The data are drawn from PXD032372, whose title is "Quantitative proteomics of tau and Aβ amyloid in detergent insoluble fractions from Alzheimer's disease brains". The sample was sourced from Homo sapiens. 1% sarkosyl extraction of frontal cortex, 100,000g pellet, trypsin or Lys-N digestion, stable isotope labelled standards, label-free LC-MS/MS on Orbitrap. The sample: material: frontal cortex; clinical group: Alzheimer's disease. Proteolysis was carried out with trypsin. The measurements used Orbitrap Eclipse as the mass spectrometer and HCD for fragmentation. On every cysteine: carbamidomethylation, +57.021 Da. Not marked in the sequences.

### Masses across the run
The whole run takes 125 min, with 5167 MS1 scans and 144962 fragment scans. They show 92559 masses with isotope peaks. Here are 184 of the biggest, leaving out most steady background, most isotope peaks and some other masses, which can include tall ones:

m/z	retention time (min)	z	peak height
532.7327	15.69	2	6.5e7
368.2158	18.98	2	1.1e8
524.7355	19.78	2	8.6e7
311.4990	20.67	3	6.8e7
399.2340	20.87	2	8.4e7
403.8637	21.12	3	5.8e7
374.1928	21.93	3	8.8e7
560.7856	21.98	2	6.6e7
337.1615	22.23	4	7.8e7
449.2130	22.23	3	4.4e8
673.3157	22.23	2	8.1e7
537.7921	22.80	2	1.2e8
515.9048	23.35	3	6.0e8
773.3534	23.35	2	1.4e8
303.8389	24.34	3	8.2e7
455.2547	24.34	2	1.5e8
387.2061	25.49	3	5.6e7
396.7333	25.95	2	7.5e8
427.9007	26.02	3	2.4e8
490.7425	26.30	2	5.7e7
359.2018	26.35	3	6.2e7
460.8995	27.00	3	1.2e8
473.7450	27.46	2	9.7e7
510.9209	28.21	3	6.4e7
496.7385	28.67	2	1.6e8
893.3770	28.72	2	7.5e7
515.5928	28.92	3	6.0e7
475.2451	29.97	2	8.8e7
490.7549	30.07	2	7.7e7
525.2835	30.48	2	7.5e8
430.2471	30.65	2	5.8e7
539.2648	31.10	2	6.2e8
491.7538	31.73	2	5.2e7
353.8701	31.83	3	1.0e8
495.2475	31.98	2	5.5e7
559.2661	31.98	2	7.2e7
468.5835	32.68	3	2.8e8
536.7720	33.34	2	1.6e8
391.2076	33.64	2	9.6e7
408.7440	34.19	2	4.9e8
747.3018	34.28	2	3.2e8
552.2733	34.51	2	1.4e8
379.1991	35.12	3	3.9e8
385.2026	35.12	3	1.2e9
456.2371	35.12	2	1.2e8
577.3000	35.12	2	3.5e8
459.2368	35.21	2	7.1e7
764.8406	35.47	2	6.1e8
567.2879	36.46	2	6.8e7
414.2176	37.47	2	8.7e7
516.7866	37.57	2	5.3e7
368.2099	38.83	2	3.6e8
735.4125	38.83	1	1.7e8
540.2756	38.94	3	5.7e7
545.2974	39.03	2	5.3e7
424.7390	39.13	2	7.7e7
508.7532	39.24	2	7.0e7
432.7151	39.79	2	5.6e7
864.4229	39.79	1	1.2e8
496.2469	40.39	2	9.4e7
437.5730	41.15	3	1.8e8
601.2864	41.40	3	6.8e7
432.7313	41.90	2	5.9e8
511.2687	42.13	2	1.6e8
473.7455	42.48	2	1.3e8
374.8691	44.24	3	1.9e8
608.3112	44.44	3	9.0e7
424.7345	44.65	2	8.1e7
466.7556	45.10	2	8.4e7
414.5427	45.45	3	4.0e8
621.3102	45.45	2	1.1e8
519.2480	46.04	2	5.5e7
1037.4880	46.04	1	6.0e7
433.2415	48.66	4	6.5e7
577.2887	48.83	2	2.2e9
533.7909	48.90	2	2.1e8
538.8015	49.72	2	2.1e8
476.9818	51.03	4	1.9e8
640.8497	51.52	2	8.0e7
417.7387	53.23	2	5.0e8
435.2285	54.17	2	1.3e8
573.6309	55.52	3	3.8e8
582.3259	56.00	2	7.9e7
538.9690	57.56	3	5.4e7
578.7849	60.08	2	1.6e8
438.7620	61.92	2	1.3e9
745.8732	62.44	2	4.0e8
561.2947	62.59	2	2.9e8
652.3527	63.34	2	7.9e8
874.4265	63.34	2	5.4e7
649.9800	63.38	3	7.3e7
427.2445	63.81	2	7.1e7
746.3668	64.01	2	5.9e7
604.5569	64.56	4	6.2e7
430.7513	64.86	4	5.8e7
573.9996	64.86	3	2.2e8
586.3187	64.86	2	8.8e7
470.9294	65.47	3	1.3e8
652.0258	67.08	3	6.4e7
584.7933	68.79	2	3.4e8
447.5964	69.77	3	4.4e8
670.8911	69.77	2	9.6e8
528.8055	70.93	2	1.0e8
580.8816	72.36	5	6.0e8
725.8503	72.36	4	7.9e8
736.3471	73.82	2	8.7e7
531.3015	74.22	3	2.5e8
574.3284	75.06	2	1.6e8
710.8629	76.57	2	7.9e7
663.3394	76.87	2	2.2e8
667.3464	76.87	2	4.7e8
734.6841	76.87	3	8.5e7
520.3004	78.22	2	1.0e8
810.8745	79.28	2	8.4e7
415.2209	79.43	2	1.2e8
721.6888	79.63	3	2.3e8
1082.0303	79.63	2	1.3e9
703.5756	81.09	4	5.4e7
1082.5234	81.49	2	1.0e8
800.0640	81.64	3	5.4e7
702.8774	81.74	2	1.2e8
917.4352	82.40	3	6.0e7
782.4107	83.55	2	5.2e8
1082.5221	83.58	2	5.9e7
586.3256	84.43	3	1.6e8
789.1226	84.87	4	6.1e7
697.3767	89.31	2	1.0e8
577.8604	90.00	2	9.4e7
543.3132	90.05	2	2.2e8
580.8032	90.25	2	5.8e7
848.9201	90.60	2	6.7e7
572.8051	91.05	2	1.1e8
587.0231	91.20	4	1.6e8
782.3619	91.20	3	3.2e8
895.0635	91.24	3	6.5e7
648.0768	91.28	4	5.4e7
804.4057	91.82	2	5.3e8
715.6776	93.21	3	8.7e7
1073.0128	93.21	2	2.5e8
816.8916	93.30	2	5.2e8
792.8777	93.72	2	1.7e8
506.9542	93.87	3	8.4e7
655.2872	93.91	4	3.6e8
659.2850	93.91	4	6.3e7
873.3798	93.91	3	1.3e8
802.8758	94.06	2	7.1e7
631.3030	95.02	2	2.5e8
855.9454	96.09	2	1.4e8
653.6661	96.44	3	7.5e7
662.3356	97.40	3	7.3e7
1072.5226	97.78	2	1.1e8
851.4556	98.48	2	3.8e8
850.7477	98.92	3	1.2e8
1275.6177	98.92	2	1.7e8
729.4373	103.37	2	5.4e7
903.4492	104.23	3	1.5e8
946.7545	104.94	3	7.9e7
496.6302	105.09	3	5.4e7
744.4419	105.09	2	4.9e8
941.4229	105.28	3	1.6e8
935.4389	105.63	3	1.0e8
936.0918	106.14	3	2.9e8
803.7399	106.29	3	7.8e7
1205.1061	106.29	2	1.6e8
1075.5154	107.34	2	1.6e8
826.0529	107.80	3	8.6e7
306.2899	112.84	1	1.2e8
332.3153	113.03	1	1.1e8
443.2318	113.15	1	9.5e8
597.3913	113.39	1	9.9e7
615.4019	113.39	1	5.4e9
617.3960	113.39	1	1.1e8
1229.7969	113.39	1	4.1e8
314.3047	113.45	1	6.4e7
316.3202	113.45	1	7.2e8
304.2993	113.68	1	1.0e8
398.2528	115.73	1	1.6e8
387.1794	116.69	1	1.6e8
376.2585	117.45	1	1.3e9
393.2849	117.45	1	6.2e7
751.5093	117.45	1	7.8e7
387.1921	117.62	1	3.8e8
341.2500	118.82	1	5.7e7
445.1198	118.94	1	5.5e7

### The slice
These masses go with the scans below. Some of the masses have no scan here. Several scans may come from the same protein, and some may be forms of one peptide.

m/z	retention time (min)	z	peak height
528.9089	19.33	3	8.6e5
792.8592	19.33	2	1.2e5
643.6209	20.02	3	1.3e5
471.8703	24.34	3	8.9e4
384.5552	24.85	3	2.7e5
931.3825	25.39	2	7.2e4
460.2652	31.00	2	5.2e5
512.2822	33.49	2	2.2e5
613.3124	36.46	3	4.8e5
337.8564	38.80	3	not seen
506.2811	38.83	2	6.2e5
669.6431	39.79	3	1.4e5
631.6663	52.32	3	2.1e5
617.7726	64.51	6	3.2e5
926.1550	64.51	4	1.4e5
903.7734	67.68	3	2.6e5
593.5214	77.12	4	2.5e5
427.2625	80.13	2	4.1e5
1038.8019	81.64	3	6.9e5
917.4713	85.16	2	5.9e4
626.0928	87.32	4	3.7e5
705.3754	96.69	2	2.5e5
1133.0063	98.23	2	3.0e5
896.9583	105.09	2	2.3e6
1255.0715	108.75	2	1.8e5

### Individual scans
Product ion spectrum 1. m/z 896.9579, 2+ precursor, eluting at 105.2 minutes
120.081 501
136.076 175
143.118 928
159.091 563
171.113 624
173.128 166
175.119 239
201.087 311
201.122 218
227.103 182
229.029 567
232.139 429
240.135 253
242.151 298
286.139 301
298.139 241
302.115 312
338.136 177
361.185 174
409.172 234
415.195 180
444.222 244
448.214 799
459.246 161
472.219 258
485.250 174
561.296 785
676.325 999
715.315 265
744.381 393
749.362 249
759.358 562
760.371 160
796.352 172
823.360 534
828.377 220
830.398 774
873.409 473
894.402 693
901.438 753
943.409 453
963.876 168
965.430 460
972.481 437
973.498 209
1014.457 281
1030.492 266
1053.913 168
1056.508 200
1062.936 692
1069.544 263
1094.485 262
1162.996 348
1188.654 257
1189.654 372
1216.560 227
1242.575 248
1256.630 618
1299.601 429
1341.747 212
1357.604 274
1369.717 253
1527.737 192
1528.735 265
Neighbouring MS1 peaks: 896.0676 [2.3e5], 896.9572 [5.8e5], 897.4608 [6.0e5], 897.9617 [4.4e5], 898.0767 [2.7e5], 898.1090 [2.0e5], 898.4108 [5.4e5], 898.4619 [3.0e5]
Likeliest peptide: unassigned

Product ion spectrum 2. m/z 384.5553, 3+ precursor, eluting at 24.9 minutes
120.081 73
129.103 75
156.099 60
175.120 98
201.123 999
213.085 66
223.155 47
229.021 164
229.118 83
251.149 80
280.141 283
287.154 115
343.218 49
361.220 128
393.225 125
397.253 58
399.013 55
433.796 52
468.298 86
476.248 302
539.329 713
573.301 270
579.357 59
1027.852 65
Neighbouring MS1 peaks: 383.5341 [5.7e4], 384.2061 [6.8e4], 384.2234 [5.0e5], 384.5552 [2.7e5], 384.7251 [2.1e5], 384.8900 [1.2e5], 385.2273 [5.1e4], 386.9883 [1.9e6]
Likeliest peptide: KHLLSPDVSR (high)
Labelled peaks: {"y(1)": 175.120, "y(3)": 361.220, "y(4)": 476.248, "y(5)": 573.301, "y(5) 2+": 287.154}

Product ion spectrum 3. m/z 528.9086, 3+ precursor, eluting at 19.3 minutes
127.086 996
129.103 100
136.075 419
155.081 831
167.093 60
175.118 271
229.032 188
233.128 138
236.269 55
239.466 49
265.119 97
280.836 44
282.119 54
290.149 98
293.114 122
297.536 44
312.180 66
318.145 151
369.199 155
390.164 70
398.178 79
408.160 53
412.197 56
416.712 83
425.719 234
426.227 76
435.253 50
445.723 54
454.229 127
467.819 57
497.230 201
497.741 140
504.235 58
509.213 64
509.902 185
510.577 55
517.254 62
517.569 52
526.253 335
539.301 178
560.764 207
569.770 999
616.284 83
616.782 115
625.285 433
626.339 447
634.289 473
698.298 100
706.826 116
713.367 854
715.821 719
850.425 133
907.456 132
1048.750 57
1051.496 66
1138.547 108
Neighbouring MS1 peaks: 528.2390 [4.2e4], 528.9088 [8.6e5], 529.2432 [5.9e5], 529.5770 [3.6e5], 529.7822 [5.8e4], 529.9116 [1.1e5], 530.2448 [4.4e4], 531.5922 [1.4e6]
Likeliest peptide: GPYESGSGHSSGLGHR (very high)
Labelled peaks: {"y(1)": 175.118, "y(2)": 312.180, "y(3)": 369.199, "y(5)": 539.301, "y(6)": 626.339, "y(7)": 713.367, "y(8)": 850.425, "y(8) 2+": 425.719, "y(9)": 907.456, "y(9) 2+": 454.229, "y(10) 2+": 497.741, "y(11)": 1051.496, "y(11) 2+": 526.253, "y(12)": 1138.547, "y(12) 2+": 569.770, "y(13) 2+": 634.289, "y(14) 2+": 715.821, "y(15) 3+": 509.902, "b(2)": 155.081, "b(3)": 318.145, "y(4)-NH3 2+": 233.128, "y(8)-H2O 2+": 416.712, "y(9)-NH3 2+": 445.723, "y(11)-H2O 2+": 517.254, "y(12)-H2O 2+": 560.764, "y(13)-H2O 2+": 625.285, "y(14)-H2O 2+": 706.826, "a(2)": 127.086, "a(3)": 290.149, "int YE-CO": 265.119, "int SGH": 282.119, "int YE": 293.114, "int PYE": 390.164, "Imm-Y": 136.075}

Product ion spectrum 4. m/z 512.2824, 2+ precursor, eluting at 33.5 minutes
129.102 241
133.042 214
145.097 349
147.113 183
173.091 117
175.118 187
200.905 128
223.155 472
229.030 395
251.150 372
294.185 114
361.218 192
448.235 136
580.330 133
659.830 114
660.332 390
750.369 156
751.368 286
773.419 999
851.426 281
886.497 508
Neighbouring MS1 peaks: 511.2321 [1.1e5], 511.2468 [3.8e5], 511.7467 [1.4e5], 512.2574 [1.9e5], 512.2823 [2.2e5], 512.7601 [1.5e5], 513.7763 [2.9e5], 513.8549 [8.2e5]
Likeliest peptide: HLLSPDVSR (very high)
Labelled peaks: {"y(1)": 175.118, "y(3)": 361.218, "y(6)": 660.332, "y(7)": 773.419, "y(8)": 886.497, "b(2)": 251.150, "a(2)": 223.155}

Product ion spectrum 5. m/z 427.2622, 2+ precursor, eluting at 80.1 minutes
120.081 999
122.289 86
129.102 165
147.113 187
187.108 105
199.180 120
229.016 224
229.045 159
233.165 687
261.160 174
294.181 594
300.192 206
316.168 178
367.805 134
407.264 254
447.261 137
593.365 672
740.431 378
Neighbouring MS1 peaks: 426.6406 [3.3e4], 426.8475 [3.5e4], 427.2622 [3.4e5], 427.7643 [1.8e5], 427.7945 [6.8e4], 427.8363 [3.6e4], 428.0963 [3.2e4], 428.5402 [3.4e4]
Likeliest peptide: LFSVIFK (very high)
Labelled peaks: {"y(1)": 147.113, "y(2)": 294.181, "y(3)": 407.264, "y(5)": 593.365, "y(6)": 740.431, "b(2)": 261.160, "b(4)": 447.261, "y(1)-H2O": 129.102, "a(2)": 233.165, "int SV": 187.108, "int SVI": 300.192, "Imm-F": 120.081}

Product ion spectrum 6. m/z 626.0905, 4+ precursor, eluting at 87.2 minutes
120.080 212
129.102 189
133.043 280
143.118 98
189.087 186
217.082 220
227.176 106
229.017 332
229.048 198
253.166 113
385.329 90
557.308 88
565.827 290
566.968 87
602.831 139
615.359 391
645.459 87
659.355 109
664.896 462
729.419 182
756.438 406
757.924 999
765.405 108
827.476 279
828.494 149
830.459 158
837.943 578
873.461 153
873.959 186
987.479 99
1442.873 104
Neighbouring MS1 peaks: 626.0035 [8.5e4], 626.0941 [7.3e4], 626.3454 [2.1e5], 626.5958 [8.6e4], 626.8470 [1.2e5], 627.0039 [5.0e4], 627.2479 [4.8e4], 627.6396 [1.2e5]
Likeliest peptide: LRPLFEACGEVVQIRPIFSNR (high)
Labelled peaks: {"y(9) 2+": 565.827, "y(10) 2+": 615.359, "y(11) 2+": 664.896, "y(12) 2+": 729.419, "y(13) 2+": 757.924, "y(14) 2+": 837.943, "y(15) 2+": 873.461, "b(6)": 756.438, "b(7)": 827.476, "y(9)-NH3 2+": 557.308, "b(2)-NH3": 253.166, "Imm-F": 120.080, "Imm-C(cam)": 133.043, "y(15) 2+ isotope": 873.959}

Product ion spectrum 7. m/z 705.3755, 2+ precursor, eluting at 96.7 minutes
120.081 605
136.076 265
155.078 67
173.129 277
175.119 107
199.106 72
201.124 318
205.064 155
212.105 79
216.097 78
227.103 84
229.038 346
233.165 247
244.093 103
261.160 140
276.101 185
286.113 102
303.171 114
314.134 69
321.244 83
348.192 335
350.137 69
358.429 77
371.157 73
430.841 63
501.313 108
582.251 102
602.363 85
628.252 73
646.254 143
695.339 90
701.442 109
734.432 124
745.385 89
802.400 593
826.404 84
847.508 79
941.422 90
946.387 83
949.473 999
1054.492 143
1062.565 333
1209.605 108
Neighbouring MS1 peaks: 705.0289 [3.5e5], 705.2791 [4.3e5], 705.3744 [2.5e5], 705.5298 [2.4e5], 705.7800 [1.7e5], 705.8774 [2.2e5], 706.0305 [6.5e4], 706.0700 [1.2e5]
Likeliest peptide: SLFIFGEDNIVR (very high)
Labelled peaks: {"y(1)": 175.119, "y(4)": 501.313, "y(6)": 745.385, "y(7)": 802.400, "y(8)": 949.473, "y(9)": 1062.565, "b(2)": 201.124, "b(3)": 348.192, "a(2)": 173.129, "int LF-CO": 233.165, "int LF": 261.160, "Imm-F": 120.081}

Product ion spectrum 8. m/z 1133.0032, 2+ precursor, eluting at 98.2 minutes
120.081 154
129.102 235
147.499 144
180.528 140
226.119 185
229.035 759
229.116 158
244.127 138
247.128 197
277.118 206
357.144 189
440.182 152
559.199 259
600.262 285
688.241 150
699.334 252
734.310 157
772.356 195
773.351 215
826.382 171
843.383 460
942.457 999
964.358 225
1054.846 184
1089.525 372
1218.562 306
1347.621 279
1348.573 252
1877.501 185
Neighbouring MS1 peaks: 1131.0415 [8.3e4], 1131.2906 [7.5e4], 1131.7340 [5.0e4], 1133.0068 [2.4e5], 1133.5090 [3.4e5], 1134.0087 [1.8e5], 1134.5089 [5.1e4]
Likeliest peptide: DKPSGDTAAVFEEGGDVDDLLD (high)
Labelled peaks: {"y(2)": 247.128, "b(2)": 244.127, "b(6)": 600.262, "b(8)": 772.356, "b(9)": 843.383, "b(10)": 942.457, "b(11)": 1089.525, "b(12)": 1218.562, "b(13)": 1347.621, "y(2)-H2O": 229.116, "b(2)-H2O": 226.119, "int FE": 277.118, "Imm-F": 120.081}

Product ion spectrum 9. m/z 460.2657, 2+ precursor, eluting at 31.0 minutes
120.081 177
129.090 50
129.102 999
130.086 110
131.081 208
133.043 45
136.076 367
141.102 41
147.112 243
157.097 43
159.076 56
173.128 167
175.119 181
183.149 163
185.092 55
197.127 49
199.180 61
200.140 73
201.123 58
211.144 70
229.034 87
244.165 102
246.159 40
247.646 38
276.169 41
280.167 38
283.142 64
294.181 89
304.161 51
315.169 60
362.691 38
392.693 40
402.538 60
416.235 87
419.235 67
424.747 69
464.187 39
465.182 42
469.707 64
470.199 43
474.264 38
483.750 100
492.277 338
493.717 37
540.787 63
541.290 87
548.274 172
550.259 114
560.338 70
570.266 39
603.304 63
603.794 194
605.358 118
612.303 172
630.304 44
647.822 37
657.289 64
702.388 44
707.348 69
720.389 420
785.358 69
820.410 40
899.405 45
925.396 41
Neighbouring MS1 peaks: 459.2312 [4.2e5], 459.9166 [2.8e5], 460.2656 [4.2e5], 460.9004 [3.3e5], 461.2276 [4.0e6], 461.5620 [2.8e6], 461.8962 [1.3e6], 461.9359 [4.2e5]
Likeliest peptide: AKDLPTFK (very high)
Labelled peaks: {"y(1)": 147.112, "y(2)": 294.181, "y(4)": 492.277, "y(5)": 605.358, "y(6)": 720.389, "y(7) 2+": 424.747, "b(2)": 200.140, "b(3)": 315.169, "y(1)-H2O": 129.102, "y(1)-NH3": 130.086, "y(2)-H2O": 276.169, "y(4)-H2O": 474.264, "y(6)-H2O": 702.388, "y(7)-NH3 2+": 416.235, "Imm-F": 120.081}

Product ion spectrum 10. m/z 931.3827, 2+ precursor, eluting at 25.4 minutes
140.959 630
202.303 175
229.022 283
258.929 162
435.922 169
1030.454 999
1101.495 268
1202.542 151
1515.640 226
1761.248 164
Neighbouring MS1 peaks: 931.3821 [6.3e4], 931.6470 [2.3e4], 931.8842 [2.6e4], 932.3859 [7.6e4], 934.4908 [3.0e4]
Likeliest peptide: GCEPDTTAPSGQNENER (high)
Labelled peaks: {"y(9)": 1030.454, "y(10)": 1101.495, "y(11)": 1202.542, "y(14)": 1515.640}

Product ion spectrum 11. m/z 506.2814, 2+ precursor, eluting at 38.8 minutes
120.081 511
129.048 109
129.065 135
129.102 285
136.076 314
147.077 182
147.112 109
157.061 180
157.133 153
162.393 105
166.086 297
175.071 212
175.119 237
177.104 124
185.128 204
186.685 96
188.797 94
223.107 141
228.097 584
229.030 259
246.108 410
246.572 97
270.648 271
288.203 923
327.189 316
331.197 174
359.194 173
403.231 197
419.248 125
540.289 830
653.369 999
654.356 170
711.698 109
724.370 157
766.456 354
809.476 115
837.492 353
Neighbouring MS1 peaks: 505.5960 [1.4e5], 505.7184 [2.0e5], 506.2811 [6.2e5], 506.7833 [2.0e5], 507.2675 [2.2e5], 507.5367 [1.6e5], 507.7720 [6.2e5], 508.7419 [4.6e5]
Likeliest peptide: SSALLHDLR (very high)
Labelled peaks: {"y(1)": 175.119, "y(2)": 288.203, "y(3)": 403.231, "y(4)": 540.289, "y(4) 2+": 270.648, "y(5)": 653.369, "y(5) 2+": 327.189, "y(6)": 766.456, "y(7)": 837.492, "y(7) 2+": 419.248, "b(2)": 175.071, "b(3)": 246.108, "b(4)": 359.194, "b(7)": 724.370, "b(2)-H2O": 157.061, "b(3)-H2O": 228.097, "a(2)": 147.077, "a(4)": 331.197, "int AL-CO": 157.133, "int AL": 185.128}

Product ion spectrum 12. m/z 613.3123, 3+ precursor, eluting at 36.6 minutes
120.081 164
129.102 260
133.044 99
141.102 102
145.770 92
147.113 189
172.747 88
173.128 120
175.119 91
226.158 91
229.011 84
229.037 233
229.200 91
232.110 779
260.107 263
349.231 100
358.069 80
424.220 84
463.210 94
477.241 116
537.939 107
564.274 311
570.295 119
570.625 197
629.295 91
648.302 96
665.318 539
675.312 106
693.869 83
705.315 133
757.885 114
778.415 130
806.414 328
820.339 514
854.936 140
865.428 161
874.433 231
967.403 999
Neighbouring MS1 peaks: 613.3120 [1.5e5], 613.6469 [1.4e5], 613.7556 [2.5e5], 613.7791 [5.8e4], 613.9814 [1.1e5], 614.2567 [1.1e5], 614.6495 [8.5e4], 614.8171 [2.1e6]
Likeliest peptide: KSQISADSGVSLTSSSQR (high)
Labelled peaks: {"y(1)": 175.119, "y(4)": 477.241, "y(5)": 564.274, "y(6)": 665.318, "y(7)": 778.415, "y(8)": 865.428, "b(9)": 874.433, "y(6)-NH3": 648.302, "y(8)-H2O 2+": 424.220}

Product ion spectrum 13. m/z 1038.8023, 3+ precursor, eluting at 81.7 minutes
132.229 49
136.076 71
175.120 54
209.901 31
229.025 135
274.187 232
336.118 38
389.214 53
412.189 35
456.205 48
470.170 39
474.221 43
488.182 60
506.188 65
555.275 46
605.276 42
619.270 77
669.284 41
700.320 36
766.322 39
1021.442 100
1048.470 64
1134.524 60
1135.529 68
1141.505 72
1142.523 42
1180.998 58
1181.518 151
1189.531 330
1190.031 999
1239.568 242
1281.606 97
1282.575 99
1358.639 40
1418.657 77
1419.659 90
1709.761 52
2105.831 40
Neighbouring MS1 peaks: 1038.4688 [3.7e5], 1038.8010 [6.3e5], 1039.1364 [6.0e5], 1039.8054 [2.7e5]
Likeliest peptide: YDGSTIVPGEQ[Deamidated]GAEYQHFIQQCTDDVR (moderate); alternatively YDGSTIVPGEQGAEYQ[Deamidated]HFIQQCTDDVR (very low)
Labelled peaks (top candidate): {"y(1)": 175.120, "y(2)": 274.187, "y(3)": 389.214, "y(8)": 1021.442, "y(9)": 1134.524, "y(10)": 1281.606, "y(11)": 1418.657, "y(13)": 1709.761, "y(17) 2+": 1048.470, "y(19) 2+": 1141.505, "y(20) 2+": 1190.031, "y(21) 2+": 1239.568, "b(3)": 336.118, "y(20)-H2O 2+": 1180.998, "y(20)-NH3 2+": 1181.518, "b(5)-H2O": 506.188, "b(6)-H2O": 619.270, "Imm-Y": 136.076, "y(9) isotope": 1135.529, "y(11) isotope": 1419.659}

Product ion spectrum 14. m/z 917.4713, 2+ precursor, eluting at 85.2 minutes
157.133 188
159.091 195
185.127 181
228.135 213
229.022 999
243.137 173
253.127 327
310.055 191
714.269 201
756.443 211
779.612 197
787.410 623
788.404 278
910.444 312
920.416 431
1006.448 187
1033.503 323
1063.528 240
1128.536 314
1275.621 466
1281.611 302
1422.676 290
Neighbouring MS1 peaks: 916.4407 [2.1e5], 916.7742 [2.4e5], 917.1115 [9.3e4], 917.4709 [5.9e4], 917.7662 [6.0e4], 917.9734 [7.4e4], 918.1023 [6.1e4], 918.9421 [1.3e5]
Likeliest peptide: AIVQFLEINQSEEASR (high)
Labelled peaks: {"y(8)": 920.416, "y(9)": 1033.503, "y(11)": 1275.621, "y(12)": 1422.676, "b(2)": 185.127, "a(2)": 157.133}

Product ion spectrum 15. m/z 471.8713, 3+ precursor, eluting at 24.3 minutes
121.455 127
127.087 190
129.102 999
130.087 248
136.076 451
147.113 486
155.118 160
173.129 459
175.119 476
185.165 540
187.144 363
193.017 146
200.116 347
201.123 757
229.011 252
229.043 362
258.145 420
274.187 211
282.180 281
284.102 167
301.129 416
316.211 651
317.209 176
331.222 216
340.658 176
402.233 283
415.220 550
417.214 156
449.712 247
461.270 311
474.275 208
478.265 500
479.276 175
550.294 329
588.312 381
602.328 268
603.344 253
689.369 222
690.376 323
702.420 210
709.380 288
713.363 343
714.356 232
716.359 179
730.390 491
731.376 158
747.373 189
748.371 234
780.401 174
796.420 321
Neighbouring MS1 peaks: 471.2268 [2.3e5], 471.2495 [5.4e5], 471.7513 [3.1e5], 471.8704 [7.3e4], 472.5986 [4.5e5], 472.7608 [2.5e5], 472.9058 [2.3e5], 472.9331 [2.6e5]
Likeliest peptide: none found

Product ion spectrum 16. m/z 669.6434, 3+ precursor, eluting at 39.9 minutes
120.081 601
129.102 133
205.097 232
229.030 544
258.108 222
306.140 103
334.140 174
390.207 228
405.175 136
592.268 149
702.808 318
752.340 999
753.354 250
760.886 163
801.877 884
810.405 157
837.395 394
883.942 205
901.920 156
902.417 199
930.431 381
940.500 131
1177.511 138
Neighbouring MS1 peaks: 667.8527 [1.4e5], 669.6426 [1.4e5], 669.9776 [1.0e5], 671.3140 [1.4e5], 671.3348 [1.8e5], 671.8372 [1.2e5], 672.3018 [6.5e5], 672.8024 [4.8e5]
Likeliest peptide: FGEAVVARPGSGDGDSDQSR (high)
Labelled peaks: {"y(3)": 390.207, "y(5)": 592.268, "y(14) 2+": 702.808, "y(15) 2+": 752.340, "y(16) 2+": 801.877, "y(17) 2+": 837.395, "y(18) 2+": 901.920, "y(19) 2+": 930.431, "b(2)": 205.097, "b(3)": 334.140, "b(4)": 405.175, "int GEA": 258.108, "Imm-F": 120.081, "y(18) 2+ isotope": 902.417}

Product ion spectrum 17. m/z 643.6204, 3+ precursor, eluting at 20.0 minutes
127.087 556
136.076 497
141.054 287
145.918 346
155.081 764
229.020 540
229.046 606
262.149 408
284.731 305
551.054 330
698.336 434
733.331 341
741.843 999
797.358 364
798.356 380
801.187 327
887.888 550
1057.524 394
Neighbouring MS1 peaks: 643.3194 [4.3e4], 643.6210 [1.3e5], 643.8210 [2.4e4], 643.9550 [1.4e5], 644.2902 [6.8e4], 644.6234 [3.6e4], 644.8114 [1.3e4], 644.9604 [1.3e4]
Likeliest peptide: GPYESGSGHSSGLGHQESR (low)
Labelled peaks: {"y(2)": 262.149, "y(15) 2+": 741.843, "y(17) 2+": 887.888, "b(2)": 155.081, "y(15)-NH3 2+": 733.331, "y(16)-H2O 2+": 797.358, "a(2)": 127.087, "Imm-Y": 136.076}

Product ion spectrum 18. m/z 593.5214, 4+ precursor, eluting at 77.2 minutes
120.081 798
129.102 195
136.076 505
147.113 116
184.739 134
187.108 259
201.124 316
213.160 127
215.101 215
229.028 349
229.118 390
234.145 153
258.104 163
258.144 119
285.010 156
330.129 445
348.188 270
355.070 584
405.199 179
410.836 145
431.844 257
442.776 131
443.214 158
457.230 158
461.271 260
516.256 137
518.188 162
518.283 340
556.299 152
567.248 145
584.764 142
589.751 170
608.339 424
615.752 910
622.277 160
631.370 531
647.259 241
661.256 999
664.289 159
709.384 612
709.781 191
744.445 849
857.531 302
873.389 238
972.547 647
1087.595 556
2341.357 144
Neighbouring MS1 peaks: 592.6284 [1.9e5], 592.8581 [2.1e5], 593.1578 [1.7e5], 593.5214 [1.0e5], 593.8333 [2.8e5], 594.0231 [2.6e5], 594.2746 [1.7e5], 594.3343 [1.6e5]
Likeliest peptide: YSEHFSIHCCPPFTFLNSK (high)
Labelled peaks: {"y(1)": 147.113, "y(2)": 234.145, "y(3)": 348.188, "y(4)": 461.271, "y(5)": 608.339, "y(6)": 709.384, "b(10) 2+": 661.256, "b(11) 2+": 709.781, "y(1)-H2O": 129.102, "Imm-F": 120.081, "Imm-Y": 136.076}
Probably mixed in: VDDLLIIEEK, 2+, precursor 593.83. Ions: b(2) 215.101, b(3) 330.129, y(3) 405.199, b(4) 443.214, y(4) 518.283, b(5) 556.299, y(5) 631.370, y(6) 744.445, y(7) 857.531

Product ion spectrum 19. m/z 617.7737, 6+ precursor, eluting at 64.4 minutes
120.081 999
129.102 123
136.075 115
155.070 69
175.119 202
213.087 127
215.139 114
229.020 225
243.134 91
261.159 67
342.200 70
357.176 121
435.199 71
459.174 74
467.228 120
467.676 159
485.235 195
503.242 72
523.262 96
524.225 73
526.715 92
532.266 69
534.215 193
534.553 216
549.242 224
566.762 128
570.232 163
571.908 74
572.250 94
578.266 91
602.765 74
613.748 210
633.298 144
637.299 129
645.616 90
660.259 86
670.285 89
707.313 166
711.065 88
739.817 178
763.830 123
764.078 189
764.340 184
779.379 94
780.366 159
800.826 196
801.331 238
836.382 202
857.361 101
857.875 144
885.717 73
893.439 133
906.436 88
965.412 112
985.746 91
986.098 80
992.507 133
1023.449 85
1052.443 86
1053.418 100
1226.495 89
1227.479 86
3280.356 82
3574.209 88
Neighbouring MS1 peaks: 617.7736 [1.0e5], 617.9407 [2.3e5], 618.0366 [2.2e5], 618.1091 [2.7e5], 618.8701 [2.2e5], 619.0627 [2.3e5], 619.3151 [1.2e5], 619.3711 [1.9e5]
Likeliest peptide: QSVTSFPDADAFHHQVHDDDLLSSSEEECKDR (high)
Labelled peaks: {"y(1)": 175.119, "y(4)": 578.266, "y(5)": 707.313, "y(7)": 965.412, "y(8)": 1052.443, "y(8) 2+": 526.715, "y(9) 2+": 570.232, "y(10)": 1226.495, "y(10) 2+": 613.748, "y(11) 2+": 670.285, "y(16) 3+": 645.616, "y(25) 3+": 985.746, "b(5)": 503.242, "b(5)-H2O": 485.235, "b(6)-NH3": 633.298, "int DLL": 342.200, "Imm-F": 120.081}

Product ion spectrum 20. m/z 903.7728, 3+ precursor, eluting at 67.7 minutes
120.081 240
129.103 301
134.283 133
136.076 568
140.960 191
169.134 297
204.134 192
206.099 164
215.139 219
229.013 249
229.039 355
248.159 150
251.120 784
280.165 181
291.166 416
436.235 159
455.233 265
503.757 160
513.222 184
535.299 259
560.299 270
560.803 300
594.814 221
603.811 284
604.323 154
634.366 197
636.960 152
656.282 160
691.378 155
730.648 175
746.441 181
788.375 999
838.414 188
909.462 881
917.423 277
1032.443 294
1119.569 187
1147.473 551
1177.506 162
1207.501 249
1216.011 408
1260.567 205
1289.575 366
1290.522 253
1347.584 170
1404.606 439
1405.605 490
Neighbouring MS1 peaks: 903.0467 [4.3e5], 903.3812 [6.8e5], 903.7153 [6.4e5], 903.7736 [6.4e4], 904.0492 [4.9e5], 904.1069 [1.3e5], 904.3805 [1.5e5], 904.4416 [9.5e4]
Likeliest peptide: LGQHVVGM[Oxidation]APLSVGSLDDEPGGEAETK (very high)
Labelled peaks: {"y(2)": 248.159, "y(8)": 788.375, "y(9)": 917.423, "y(10)": 1032.443, "y(11)": 1147.473, "y(12)": 1260.567, "y(13)": 1347.584, "y(14)": 1404.606, "b(4)": 436.235, "b(5)": 535.299, "b(6)": 634.366, "b(7)": 691.378, "b(8)": 838.414, "b(9)": 909.462, "b(9) 2+": 455.233, "b(10) 2+": 503.757, "b(11) 2+": 560.299, "b(12) 2+": 603.811, "y(1)-H2O": 129.103, "b(12)-H2O 2+": 594.814, "b(11) 2+ isotope": 560.803, "y(14) isotope": 1405.605}

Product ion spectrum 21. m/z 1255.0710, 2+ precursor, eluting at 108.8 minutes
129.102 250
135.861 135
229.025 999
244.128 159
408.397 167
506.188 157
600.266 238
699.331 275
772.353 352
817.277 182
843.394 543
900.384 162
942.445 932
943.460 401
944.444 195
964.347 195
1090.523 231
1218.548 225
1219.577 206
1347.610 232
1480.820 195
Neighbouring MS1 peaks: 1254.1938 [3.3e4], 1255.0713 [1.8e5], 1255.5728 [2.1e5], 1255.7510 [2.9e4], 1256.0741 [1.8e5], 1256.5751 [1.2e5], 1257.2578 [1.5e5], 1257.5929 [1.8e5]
Relative to scan 8, the neutral mass is about 244.14 Da heavier. Recurring here: that scan's b(2), b(6), b(8), b(9), b(10), b(12) and b(13).
Likeliest peptide: DKPSGDTAAVFEEGGDVDDLLDMI (high)
Labelled peaks: {"b(2)": 244.128, "b(6)": 600.266, "b(8)": 772.353, "b(9)": 843.394, "b(10)": 942.445, "b(12)": 1218.548, "b(13)": 1347.610}

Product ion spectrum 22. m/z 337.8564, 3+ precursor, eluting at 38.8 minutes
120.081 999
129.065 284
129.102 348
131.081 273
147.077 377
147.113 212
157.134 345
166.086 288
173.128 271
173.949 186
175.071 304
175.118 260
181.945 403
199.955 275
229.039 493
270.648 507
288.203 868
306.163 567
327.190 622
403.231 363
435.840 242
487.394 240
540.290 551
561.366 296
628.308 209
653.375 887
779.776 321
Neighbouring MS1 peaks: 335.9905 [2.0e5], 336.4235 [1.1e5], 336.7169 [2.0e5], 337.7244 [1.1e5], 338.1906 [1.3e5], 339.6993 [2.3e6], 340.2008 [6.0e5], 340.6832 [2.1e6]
The same neutral mass as scan 11, in a different charge state and at about the same time. Shared peaks include scan 11's b(2), y(1), y(2), y(3), y(4), y(4) 2+, y(5) and y(5) 2+.
Likeliest peptide: SSALLHDLR (very high)
Labelled peaks: {"y(1)": 175.118, "y(2)": 288.203, "y(3)": 403.231, "y(4)": 540.290, "y(4) 2+": 270.648, "y(5)": 653.375, "y(5) 2+": 327.190, "b(2)": 175.071, "a(2)": 147.077}

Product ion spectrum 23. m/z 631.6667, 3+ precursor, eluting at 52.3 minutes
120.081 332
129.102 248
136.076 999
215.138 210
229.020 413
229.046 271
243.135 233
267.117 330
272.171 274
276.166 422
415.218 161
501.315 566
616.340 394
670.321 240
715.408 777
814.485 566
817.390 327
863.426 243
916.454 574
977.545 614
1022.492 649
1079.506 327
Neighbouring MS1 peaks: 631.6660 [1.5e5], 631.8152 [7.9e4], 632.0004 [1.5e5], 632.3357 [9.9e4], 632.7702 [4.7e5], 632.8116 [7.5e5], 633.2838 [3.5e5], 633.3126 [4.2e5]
Likeliest peptide: KANPGSDFVYVVDTRPK (high)
Labelled peaks: {"y(4)": 501.315, "y(5)": 616.340, "y(6)": 715.408, "y(7)": 814.485, "y(8)": 977.545, "b(7)": 670.321, "b(8)": 817.390, "b(9)": 916.454, "b(10)": 1079.506, "y(1)-H2O": 129.102, "int VVDT": 415.218, "Imm-F": 120.081, "Imm-Y": 136.076}

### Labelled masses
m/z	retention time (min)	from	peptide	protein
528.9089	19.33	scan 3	GPYESGSGHSSGLGHR	HRNR, a contaminant
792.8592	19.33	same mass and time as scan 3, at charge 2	GPYESGSGHSSGLGHR	HRNR, a contaminant
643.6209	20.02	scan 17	GPYESGSGHSSGLGHQESR (only a guess)	HRNR, a contaminant, if the peptide is right
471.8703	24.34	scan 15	unknown	-
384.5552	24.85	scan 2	KHLLSPDVSR	CACNA1E
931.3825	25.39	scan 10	GCEPDTTAPSGQNENER	CACNA1E
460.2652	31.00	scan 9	AKDLPTFK	PIP4K2B
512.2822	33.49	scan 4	HLLSPDVSR	CACNA1E
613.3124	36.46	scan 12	KSQISADSGVSLTSSSQR	MADD
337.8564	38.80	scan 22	SSALLHDLR	MADD
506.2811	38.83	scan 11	SSALLHDLR	MADD
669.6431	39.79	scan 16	FGEAVVARPGSGDGDSDQSR	CACNA1E
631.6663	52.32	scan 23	KANPGSDFVYVVDTRPK	MTMR7
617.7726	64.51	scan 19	QSVTSFPDADAFHHQVHDDDLLSSSEEECKDR	EMD
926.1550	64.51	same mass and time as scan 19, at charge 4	QSVTSFPDADAFHHQVHDDDLLSSSEEECKDR	EMD
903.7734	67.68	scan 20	LGQHVVGM[Oxidation]APLSVGSLDDEPGGEAETK	TSFM
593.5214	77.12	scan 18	YSEHFSIHCCPPFTFLNSK	MOBP
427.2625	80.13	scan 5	LFSVIFK	PANK4
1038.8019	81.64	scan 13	YDGSTIVPGEQ[Deamidated]GAEYQHFIQQCTDDVR (uncertain)	COTL1, if the peptide is right
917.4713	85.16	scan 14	AIVQFLEINQSEEASR	WDFY3
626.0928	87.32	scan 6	LRPLFEACGEVVQIRPIFSNR	SART3
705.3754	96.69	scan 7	SLFIFGEDNIVR	CACNA1E
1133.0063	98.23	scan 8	DKPSGDTAAVFEEGGDVDDLLD	XRCC5
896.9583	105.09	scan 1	unknown	-
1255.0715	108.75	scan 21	DKPSGDTAAVFEEGGDVDDLLDMI	XRCC5

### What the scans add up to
- Scans 2, 4, 7, 10 and 16: 5 peptides of Voltage-dependent R-type calcium channel subunit alpha-1E (CACNA1E, Q15878). These scans cover residues 4-23, 68-79, 1677-1693 and 2090-2099 of its 2313 residues.
- Scans 8 and 21: 2 peptides of X-ray repair cross-complementing protein 5 (XRCC5, P13010). These scans cover residues 709-732 of its 732 residues.
- Scans 11, 12 and 22: 2 peptides of MAP kinase-activating death domain protein (MADD, Q8WXG6). These scans cover residues 237-245 and 1156-1173 of its 1647 residues.